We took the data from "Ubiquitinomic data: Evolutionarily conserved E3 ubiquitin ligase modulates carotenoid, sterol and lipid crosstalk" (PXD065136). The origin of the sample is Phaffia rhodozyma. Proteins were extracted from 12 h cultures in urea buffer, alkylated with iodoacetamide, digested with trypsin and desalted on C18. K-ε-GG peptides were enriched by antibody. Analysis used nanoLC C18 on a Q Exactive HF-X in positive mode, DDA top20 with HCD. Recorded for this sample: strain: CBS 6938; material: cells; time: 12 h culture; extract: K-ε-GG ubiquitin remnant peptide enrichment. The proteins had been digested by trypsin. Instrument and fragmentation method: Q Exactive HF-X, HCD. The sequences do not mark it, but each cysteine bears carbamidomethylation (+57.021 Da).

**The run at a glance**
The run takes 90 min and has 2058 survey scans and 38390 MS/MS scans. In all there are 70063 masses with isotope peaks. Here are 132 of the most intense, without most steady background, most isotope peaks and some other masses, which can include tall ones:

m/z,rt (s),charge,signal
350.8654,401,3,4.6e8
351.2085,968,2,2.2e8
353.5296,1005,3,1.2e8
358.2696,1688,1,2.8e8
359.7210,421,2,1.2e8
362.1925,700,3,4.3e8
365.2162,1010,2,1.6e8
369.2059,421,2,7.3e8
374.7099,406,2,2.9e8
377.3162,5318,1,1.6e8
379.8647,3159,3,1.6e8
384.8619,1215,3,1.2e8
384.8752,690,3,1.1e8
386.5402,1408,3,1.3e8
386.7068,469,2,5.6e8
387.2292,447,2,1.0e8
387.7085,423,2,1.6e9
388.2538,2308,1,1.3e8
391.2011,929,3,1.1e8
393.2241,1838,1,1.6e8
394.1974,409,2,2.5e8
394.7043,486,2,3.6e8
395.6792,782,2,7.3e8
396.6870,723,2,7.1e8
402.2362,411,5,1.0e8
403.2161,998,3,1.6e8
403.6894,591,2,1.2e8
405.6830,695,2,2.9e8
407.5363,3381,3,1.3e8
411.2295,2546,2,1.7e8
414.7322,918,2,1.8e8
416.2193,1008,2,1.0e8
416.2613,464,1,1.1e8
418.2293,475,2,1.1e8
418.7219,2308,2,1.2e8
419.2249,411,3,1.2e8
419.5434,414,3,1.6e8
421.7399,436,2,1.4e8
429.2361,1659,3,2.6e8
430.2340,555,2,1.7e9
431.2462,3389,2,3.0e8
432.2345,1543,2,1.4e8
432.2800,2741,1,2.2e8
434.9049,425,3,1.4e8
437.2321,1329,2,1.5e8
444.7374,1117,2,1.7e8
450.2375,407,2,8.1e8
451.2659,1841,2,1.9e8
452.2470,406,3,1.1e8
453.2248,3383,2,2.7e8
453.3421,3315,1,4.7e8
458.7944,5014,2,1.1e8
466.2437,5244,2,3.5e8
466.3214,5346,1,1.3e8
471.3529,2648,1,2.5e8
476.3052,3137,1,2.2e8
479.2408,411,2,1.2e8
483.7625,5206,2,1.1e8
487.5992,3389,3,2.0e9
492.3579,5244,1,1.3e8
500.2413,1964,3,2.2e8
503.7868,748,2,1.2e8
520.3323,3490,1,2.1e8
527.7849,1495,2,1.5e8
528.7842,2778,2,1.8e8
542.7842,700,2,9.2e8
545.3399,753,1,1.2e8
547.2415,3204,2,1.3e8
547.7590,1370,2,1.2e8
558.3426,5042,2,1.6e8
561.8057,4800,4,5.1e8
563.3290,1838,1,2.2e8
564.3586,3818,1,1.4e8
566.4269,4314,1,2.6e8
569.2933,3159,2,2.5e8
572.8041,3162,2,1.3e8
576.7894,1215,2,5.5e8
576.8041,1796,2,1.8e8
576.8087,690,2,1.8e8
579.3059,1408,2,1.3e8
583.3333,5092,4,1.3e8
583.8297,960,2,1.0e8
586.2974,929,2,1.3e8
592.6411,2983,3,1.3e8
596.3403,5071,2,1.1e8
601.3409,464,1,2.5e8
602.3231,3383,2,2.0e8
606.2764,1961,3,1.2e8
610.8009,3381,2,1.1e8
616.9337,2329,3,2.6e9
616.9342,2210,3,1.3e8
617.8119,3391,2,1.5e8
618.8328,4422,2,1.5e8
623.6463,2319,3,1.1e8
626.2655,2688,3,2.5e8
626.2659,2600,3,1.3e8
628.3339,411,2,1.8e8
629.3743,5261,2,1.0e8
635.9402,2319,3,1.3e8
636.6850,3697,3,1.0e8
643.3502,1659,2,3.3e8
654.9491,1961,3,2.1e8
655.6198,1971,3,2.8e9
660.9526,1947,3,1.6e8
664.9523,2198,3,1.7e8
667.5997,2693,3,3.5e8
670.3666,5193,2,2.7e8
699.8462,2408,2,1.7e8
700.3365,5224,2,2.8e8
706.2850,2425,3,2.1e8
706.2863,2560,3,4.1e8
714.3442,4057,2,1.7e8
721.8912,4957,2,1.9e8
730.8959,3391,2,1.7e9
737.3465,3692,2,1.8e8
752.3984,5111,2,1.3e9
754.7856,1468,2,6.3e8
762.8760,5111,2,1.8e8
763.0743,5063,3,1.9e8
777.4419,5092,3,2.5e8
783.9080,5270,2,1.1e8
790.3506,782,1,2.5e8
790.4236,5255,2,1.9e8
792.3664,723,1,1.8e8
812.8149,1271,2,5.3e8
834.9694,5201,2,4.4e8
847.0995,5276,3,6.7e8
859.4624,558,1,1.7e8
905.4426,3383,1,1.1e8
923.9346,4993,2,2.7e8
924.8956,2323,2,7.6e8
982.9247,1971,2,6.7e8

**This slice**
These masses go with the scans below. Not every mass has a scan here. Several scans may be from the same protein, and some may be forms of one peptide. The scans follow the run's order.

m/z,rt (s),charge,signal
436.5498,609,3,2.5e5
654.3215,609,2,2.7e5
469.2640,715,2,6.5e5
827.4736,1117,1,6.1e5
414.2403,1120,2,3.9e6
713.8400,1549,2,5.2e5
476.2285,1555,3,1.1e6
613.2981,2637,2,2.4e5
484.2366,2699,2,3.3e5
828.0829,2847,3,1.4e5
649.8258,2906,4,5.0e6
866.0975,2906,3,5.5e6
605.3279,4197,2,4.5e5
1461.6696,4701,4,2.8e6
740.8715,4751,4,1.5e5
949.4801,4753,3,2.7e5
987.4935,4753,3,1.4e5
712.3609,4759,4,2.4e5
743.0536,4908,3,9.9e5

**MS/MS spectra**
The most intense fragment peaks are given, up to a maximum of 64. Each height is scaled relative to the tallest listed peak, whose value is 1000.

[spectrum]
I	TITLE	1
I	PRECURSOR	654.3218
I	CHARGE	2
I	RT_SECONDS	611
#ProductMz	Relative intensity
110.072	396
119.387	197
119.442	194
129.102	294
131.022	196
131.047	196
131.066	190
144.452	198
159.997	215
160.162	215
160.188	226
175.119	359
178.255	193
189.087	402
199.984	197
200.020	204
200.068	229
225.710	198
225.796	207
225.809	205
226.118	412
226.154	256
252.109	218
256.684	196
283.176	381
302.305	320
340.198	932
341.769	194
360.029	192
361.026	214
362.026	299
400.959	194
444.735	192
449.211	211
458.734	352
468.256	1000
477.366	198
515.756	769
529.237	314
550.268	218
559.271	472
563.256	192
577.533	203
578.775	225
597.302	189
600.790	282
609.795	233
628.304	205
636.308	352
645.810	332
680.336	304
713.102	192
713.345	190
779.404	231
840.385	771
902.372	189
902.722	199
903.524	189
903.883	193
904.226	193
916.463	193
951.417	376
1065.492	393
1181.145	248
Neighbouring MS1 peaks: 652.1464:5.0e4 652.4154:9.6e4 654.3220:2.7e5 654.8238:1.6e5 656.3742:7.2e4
Top hit: K(gg)PQPDVHNSTA (almost certain)
Source protein: Cytoplasm protein (A0A0F7SJK3, Phaffia rhodozyma)
Peak assignments: 110.072 = H immonium | 189.087 = int(ST) | 226.118 = int(PQ) | 252.109 = int(HN) | 340.198 = b2 | 449.211 = int(PDVH) | 458.734 = b7^2+ | 468.256 = b3 | 515.756 = b8^2+ | 529.237 = y5 | 550.268 = b9-H2O^2+ | 559.271 = b9^2+ | 563.256 = int(PDVHN) | 600.790 = b10-H2O^2+ | 609.795 = b10^2+ | 628.304 = y6 | 645.810 = p-NH3^2+ | 680.336 = b5 | 779.404 = b6 | 840.385 = y8 | 916.463 = b7 | 951.417 = y9-NH3 | 1065.492 = y10

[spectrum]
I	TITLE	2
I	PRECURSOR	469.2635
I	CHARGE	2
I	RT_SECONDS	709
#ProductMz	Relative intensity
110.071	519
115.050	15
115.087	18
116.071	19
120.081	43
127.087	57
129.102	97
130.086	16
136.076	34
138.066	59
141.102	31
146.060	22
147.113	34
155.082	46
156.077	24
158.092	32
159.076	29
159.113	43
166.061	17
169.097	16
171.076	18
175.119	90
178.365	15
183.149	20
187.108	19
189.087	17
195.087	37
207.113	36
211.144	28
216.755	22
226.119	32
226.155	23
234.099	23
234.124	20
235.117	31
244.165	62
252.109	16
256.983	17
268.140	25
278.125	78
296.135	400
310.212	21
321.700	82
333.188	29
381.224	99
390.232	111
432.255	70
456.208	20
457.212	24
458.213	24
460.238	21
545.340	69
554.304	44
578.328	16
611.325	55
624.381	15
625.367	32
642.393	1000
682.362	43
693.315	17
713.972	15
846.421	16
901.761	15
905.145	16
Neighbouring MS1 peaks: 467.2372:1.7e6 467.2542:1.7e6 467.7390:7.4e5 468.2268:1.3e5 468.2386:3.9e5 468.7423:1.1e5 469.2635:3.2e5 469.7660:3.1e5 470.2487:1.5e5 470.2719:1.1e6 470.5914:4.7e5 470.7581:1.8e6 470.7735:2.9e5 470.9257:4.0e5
Top hit: TGHPLVGTR (almost certain)
Source protein: Pleckstrin homology-like domain (A0A0F7SP34, Phaffia rhodozyma)
Peak assignments: 110.071 = H immonium | 158.092 = y1-NH3 | 159.076 = b2 | 175.119 = y1 | 183.149 = int(PL-CO) | 195.087 = int(GH) | 211.144 = int(PL) | 235.117 = int(HP) | 268.140 = a3 | 278.125 = b3-H2O | 296.135 = b3 | 310.212 = int(PLV) | 321.700 = y6^2+ | 333.188 = y3 | 381.224 = y7-H2O^2+ | 390.232 = y7^2+ | 432.255 = y4 | 545.340 = y5 | 624.381 = y6-H2O | 625.367 = y6-NH3 | 642.393 = y6

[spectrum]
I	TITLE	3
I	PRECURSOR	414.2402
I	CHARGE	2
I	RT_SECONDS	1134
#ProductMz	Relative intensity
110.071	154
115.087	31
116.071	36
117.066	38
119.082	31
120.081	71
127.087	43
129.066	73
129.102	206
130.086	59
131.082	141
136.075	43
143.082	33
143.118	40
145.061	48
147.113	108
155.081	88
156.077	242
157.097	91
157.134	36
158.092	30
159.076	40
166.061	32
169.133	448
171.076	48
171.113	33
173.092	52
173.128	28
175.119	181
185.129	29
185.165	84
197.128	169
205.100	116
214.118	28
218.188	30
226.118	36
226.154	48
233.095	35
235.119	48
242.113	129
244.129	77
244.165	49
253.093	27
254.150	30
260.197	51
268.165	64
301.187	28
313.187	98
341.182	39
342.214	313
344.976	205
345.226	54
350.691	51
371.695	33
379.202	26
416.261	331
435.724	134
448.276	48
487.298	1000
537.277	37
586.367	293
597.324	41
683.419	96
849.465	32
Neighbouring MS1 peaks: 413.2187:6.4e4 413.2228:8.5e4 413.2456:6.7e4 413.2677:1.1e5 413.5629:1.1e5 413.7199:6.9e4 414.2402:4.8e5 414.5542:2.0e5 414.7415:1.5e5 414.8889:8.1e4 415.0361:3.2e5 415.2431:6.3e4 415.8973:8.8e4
Top hit: SGPVAAAVR (almost certain)
Source protein: Cytoplasm protein (A0A0F7SJK3, Phaffia rhodozyma)
Peak assignments: 115.087 = int(AA-CO) | 117.066 = a2 | 127.087 = int(GP-CO) | 143.082 = int(AA) | 143.118 = int(VA-CO) | 145.061 = b2 | 155.081 = int(GP) | 158.092 = y1-NH3 | 169.133 = int(PV-CO) | 171.113 = int(VA) | 175.119 = y1 | 197.128 = int(PV) | 214.118 = a3 | 242.113 = b3 | 254.150 = int(GPV) | 268.165 = int(PVA) | 313.187 = a4 | 341.182 = b4 | 342.214 = y7^2+ | 345.226 = y3 | 416.261 = y4 | 487.298 = y5 | 586.367 = y6 | 683.419 = y7

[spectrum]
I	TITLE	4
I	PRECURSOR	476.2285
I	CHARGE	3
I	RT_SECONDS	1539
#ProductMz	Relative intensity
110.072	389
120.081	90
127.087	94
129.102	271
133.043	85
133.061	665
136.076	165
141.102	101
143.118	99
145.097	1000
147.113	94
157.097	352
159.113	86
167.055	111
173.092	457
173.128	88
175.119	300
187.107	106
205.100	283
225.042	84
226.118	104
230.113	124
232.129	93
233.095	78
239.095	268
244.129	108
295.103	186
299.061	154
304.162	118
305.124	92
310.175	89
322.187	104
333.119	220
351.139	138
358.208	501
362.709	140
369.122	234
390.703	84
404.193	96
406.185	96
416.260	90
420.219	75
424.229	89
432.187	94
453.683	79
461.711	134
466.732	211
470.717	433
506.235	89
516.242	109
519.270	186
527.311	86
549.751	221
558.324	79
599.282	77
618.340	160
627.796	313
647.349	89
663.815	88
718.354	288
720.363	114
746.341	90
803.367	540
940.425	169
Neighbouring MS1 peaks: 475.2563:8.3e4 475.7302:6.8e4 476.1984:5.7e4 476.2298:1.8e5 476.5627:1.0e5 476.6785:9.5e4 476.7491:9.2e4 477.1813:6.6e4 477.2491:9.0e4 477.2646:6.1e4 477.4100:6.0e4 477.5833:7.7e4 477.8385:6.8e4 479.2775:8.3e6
Top hit: TAGVSAHGTSYGYR (almost certain)
Source protein: Pleckstrin homology-like domain (A0A0F7SP34, Phaffia rhodozyma)
Peak assignments: 110.072 = H immonium | 136.076 = Y immonium | 145.097 = a2 | 173.092 = b2 | 175.119 = y1 | 226.118 = int(GVS-H2O) | 230.113 = b3 | 244.129 = int(GVS) | 461.711 = y8-H2O^2+ | 470.717 = y8^2+ | 506.235 = y9^2+ | 549.751 = y10^2+ | 599.282 = y11^2+ | 627.796 = y12^2+ | 746.341 = y6 | 803.367 = y7 | 940.425 = y8

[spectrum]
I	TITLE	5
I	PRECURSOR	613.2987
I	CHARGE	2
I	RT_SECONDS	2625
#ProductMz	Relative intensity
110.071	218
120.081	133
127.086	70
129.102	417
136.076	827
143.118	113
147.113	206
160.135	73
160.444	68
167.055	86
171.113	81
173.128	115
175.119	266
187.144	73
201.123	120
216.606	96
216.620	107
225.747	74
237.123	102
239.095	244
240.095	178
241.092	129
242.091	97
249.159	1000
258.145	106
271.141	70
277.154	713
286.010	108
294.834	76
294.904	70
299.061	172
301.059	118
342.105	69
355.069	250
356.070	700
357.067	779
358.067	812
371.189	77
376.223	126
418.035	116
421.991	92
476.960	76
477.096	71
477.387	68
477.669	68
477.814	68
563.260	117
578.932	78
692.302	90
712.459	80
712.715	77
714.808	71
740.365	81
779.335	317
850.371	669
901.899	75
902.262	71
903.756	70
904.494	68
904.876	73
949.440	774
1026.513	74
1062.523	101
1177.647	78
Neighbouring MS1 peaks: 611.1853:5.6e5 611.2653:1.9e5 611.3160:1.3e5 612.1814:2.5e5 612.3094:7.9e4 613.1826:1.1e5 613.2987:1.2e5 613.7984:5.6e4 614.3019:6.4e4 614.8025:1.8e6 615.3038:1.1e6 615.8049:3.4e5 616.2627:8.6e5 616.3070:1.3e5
Top hit: YLVASEQMER (almost certain)
Source protein: Cytoplasm protein (A0A0F7SJK3, Phaffia rhodozyma)
Peak assignments: 136.076 = Y immonium | 175.119 = y1 | 249.159 = a2 | 258.145 = int(VAS) | 277.154 = b2 | 376.223 = b3 | 563.260 = y4 | 692.302 = y5 | 779.335 = y6 | 850.371 = y7 | 949.440 = y8 | 1062.523 = y9

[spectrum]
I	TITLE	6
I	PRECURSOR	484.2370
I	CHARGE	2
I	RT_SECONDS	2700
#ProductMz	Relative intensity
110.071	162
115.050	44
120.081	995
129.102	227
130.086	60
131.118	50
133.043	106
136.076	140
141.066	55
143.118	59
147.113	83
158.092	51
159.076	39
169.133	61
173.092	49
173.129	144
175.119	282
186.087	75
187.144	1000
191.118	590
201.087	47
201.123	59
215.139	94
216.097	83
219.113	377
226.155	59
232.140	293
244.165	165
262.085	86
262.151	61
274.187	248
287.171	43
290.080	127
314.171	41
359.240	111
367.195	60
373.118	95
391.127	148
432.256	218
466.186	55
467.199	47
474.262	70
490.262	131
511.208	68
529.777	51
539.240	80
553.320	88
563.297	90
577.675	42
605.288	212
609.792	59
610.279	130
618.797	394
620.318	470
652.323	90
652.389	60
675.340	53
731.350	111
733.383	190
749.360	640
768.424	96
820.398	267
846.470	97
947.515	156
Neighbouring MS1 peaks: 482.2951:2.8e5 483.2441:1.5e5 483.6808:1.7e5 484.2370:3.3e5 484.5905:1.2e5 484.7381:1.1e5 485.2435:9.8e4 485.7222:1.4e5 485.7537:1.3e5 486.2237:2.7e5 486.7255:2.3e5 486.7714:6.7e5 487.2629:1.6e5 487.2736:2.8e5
Top hit: FAEGMGLSR (almost certain)
Source protein: Cytoplasm protein (A0A0F7SJK3, Phaffia rhodozyma)
Peak assignments: 120.081 = F immonium | 158.092 = y1-NH3 | 175.119 = y1 | 191.118 = a2 | 219.113 = b2 | 262.151 = y2 | 432.256 = y4 | 563.297 = y5 | 620.318 = y6 | 731.350 = y7-H2O | 749.360 = y7 | 820.398 = y8

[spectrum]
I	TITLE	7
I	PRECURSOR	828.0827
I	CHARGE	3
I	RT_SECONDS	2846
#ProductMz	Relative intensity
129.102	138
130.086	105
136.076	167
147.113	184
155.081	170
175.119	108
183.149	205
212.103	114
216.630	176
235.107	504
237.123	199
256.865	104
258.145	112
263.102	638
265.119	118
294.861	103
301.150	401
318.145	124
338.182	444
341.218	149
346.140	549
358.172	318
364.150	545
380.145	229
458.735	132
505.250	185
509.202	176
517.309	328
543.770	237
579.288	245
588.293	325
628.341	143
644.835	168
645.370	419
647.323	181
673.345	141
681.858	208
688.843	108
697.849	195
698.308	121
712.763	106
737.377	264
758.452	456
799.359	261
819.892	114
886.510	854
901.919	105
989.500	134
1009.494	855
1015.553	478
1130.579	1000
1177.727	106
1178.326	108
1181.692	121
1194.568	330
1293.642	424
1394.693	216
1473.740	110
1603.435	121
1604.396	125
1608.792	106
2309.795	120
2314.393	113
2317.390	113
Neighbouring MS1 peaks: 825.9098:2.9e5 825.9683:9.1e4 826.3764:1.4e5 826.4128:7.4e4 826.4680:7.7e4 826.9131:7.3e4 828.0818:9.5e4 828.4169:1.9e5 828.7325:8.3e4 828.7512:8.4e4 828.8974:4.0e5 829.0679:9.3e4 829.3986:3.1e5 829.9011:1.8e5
Top hit: KPQPDVHNSTALGQPITSTGDYR (highly likely)
Source protein: Cytoplasm protein (A0A0F7SJK3, Phaffia rhodozyma)
Peak assignments: 136.076 = Y immonium | 175.119 = y1 | 338.182 = y2 | 458.735 = b8^2+ | 505.250 = y9^2+ | 543.770 = b10-H2O^2+ | 579.288 = b11-H2O^2+ | 588.293 = b11^2+ | 644.835 = b12^2+ | 673.345 = b13^2+ | 698.308 = y6 | 737.377 = b14^2+ | 799.359 = y7 | 1009.494 = y9 | 1194.568 = y11 | 1473.740 = b14

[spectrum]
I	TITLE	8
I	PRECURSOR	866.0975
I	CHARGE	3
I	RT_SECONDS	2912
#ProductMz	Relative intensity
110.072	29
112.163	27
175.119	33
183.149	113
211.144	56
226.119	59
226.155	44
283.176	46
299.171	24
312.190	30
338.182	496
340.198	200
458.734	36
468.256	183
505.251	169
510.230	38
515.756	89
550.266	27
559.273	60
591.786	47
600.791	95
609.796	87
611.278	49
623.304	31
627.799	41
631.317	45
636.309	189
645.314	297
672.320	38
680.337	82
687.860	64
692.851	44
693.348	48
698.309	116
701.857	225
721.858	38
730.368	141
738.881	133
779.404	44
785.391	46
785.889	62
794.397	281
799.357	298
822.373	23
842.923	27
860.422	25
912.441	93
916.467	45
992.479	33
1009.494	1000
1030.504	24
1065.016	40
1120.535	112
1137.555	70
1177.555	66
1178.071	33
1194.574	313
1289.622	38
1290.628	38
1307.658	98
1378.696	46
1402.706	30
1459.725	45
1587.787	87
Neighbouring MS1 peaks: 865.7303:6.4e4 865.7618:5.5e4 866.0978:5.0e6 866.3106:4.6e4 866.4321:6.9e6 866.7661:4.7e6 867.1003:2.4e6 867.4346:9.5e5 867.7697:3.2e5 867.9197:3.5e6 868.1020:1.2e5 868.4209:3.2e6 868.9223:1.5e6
Compared with scan 7, the neutral mass is about 114.04 Da heavier. Shared peaks include scan 7's y1, y2, y6, y7, y9, y9^2+ and y11. Shifted by that mass, divided by the ion's charge: that scan's b8^2+ to 515.756, b11^2+ to 645.314, b12^2+ to 701.857, b13^2+ to 730.368, b14 to 1587.787.
Top hit: K(gg)PQPDVHNSTALGQPITSTGDYR (highly likely)
Source protein: Cytoplasm protein (A0A0F7SJK3, Phaffia rhodozyma)
Peak assignments: 110.072 = H immonium | 175.119 = y1 | 183.149 = int(PI-CO) | 211.144 = int(PI) | 226.119 = b3-NH3^2+ | 299.171 = int(LGQ) | 312.190 = int(PIT) | 338.182 = y2 | 340.198 = b2 | 458.734 = b7^2+ | 468.256 = b3 | 505.251 = y9^2+ | 510.230 = y4 | 515.756 = b8^2+ | 550.266 = b9-H2O^2+ | 559.273 = b9^2+ | 600.791 = b10-H2O^2+ | 609.796 = b10^2+ | 611.278 = y5 | 636.309 = b11-H2O^2+ | 645.314 = b11^2+ | 680.337 = b5 | 692.851 = b12-H2O^2+ | 693.348 = b12-NH3^2+ | 698.309 = y6 | 701.857 = b12^2+ | 721.858 = b13-NH3^2+ | 730.368 = b13^2+ | 779.404 = b6 | 785.391 = b14-H2O^2+ | 785.889 = b14-NH3^2+ | 794.397 = b14^2+ | 799.357 = y7 | 842.923 = b15^2+ | 860.422 = p-NH3^3+ | 912.441 = y8 | 916.467 = b7 | 1009.494 = y9 | 1030.504 = b8 | 1065.016 = y20^2+ | 1120.535 = y10-NH3 | 1137.555 = y10 | 1194.574 = y11 | 1289.622 = b11 | 1290.628 = y12-NH3 | 1307.658 = y12 | 1378.696 = y13 | 1402.706 = b12 | 1459.725 = b13 | 1587.787 = b14

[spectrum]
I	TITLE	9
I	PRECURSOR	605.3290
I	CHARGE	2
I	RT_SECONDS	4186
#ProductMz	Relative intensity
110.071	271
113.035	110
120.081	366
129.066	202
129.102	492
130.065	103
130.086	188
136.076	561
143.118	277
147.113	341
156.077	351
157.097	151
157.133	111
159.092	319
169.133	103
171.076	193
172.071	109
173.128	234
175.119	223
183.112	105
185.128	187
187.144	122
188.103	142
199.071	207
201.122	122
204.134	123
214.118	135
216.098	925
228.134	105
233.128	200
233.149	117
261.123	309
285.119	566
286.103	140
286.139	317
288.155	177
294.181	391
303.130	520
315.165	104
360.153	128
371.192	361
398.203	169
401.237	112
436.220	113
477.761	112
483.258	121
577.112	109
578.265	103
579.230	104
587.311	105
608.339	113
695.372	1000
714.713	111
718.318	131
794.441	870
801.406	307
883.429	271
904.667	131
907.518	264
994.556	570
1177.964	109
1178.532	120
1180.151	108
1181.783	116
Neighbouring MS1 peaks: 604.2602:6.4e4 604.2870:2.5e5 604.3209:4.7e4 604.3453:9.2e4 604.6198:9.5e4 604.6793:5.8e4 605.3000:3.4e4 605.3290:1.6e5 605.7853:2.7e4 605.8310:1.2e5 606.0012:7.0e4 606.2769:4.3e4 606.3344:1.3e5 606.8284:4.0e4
Top hit: TNSLVSNSIFK (almost certain)
Source protein: Pleckstrin homology-like domain (A0A0F7SP34, Phaffia rhodozyma)
Peak assignments: 120.081 = F immonium | 129.102 = y1-H2O | 130.086 = y1-NH3 | 147.113 = y1 | 173.128 = int(SL-CO) | 183.112 = int(SL-H2O) | 188.103 = a2 | 199.071 = b2-NH3 | 201.122 = int(SL) | 216.098 = b2 | 285.119 = b3-H2O | 286.103 = b3-NH3 | 294.181 = y2 | 303.130 = b3 | 315.165 = int(NSL) | 398.203 = b4-H2O | 608.339 = y5 | 695.372 = y6 | 794.441 = y7 | 907.518 = y8 | 994.556 = y9

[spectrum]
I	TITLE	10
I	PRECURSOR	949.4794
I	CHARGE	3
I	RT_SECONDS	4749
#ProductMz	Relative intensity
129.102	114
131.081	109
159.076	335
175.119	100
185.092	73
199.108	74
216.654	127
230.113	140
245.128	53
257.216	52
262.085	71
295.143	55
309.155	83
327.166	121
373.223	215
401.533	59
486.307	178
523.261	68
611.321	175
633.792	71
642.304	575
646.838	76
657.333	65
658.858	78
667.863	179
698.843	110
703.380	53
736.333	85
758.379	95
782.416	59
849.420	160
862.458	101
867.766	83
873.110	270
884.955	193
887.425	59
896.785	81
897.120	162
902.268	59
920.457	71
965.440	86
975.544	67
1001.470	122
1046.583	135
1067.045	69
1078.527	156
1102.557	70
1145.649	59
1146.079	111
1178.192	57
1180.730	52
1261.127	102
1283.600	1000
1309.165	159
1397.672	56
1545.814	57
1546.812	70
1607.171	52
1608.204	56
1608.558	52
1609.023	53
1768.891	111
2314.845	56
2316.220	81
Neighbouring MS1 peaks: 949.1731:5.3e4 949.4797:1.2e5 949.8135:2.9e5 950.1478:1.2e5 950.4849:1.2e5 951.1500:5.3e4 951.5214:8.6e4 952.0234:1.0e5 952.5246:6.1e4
Top hit: SAAPTQSAGGHIPFKIPGQNETAYTFR (almost certain)
Source protein: Cytoplasm protein (A0A0F7SJK3, Phaffia rhodozyma)
Peak assignments: 131.081 = a2 | 159.076 = b2 | 175.119 = y1 | 199.108 = int(PT) | 230.113 = b3 | 245.128 = int(PF) | 309.155 = b4-H2O | 327.166 = b4 | 373.223 = int(PFK) | 486.307 = int(IPFK) | 633.792 = y11-NH3^2+ | 642.304 = y11^2+ | 657.333 = y5 | 698.843 = y12^2+ | 758.379 = y6 | 782.416 = b16^2+ | 873.110 = y24^3+ | 884.955 = y15^2+ | 887.425 = y7 | 896.785 = y25^3+ | 897.120 = y25^3+ iso1 | 965.440 = b11 | 1001.470 = y8 | 1067.045 = y19^2+ | 1078.527 = b12 | 1102.557 = y20^2+ | 1146.079 = y21^2+ | 1283.600 = y11 | 1309.165 = y24^2+ | 1545.814 = b16-H2O | 1546.812 = b16-NH3 | 1768.891 = y15

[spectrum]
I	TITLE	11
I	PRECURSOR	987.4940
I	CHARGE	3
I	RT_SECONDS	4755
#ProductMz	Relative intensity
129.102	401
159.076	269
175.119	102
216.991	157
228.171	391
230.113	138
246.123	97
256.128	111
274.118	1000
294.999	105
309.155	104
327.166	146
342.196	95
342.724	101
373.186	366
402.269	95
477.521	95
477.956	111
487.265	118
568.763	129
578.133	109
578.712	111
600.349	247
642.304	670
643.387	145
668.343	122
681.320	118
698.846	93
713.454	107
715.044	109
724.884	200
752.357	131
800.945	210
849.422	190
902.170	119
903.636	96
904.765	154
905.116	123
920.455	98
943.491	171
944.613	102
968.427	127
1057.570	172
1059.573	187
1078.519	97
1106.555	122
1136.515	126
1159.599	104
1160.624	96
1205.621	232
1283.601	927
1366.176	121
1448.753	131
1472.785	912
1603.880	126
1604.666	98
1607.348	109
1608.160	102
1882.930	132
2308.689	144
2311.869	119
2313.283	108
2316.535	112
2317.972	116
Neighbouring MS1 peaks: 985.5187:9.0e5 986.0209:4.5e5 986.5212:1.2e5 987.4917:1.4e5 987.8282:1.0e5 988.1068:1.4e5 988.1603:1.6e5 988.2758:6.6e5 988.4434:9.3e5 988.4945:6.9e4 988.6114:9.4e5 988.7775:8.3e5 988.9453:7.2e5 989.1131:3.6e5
Against scan 10, this peptide measures about 114.04 Da heavier. The peaks in common include that scan's b2, b3, b4, b12, y1, y11, y11^2+ and y12^2+. Shifted by that mass, divided by the ion's charge: scan 10's y15 to 1882.930, y24^2+ to 1366.176.
Top hit: SAAPTQSAGGHIPFK(gg)IPGQNETAYTFR (highly likely)
Source protein: Cytoplasm protein (A0A0F7SJK3, Phaffia rhodozyma)
Peak assignments: 159.076 = b2 | 175.119 = y1 | 230.113 = b3 | 309.155 = b4-H2O | 327.166 = b4 | 487.265 = int(PFK(gg)) | 600.349 = int(IPFK(gg)) | 642.304 = y11^2+ | 698.846 = y12^2+ | 1078.519 = b12 | 1283.601 = y11 | 1366.176 = y24^2+ | 1882.930 = y15

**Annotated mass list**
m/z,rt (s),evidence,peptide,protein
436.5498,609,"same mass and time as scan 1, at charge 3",K(gg)PQPDVHNSTA,Cytoplasm protein (A0A0F7SJK3)
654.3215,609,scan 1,K(gg)PQPDVHNSTA,Cytoplasm protein (A0A0F7SJK3)
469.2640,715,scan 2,TGHPLVGTR,Pleckstrin homology-like domain (A0A0F7SP34)
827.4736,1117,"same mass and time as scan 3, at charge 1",SGPVAAAVR,Cytoplasm protein (A0A0F7SJK3)
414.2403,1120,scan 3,SGPVAAAVR,Cytoplasm protein (A0A0F7SJK3)
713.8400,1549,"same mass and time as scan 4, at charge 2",TAGVSAHGTSYGYR,Pleckstrin homology-like domain (A0A0F7SP34)
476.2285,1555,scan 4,TAGVSAHGTSYGYR,Pleckstrin homology-like domain (A0A0F7SP34)
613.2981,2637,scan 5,YLVASEQMER,Cytoplasm protein (A0A0F7SJK3)
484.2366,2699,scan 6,FAEGMGLSR,Cytoplasm protein (A0A0F7SJK3)
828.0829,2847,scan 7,KPQPDVHNSTALGQPITSTGDYR,Cytoplasm protein (A0A0F7SJK3)
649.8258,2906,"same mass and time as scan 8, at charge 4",K(gg)PQPDVHNSTALGQPITSTGDYR,Cytoplasm protein (A0A0F7SJK3)
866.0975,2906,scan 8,K(gg)PQPDVHNSTALGQPITSTGDYR,Cytoplasm protein (A0A0F7SJK3)
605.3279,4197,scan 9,TNSLVSNSIFK,Pleckstrin homology-like domain (A0A0F7SP34)
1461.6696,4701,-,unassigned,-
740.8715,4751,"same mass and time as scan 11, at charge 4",SAAPTQSAGGHIPFK(gg)IPGQNETAYTFR,Cytoplasm protein (A0A0F7SJK3)
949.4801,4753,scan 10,SAAPTQSAGGHIPFKIPGQNETAYTFR,Cytoplasm protein (A0A0F7SJK3)
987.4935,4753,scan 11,SAAPTQSAGGHIPFK(gg)IPGQNETAYTFR,Cytoplasm protein (A0A0F7SJK3)
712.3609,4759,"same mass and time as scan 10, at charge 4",SAAPTQSAGGHIPFKIPGQNETAYTFR,Cytoplasm protein (A0A0F7SJK3)
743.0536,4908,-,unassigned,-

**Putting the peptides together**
- Scans 1, 3, 5, 6, 7, 8, 10 and 11: 6 peptides of Cytoplasm protein (A0A0F7SJK3, Phaffia rhodozyma). These scans cover residues 359-385, 406-424, 512-534 and 586-594 of its 594 residues.
- Scans 2, 4 and 9: 3 peptides of Pleckstrin homology-like domain (A0A0F7SP34, Phaffia rhodozyma). These scans cover residues 58-68, 494-507 and 707-715 of its 1609 residues.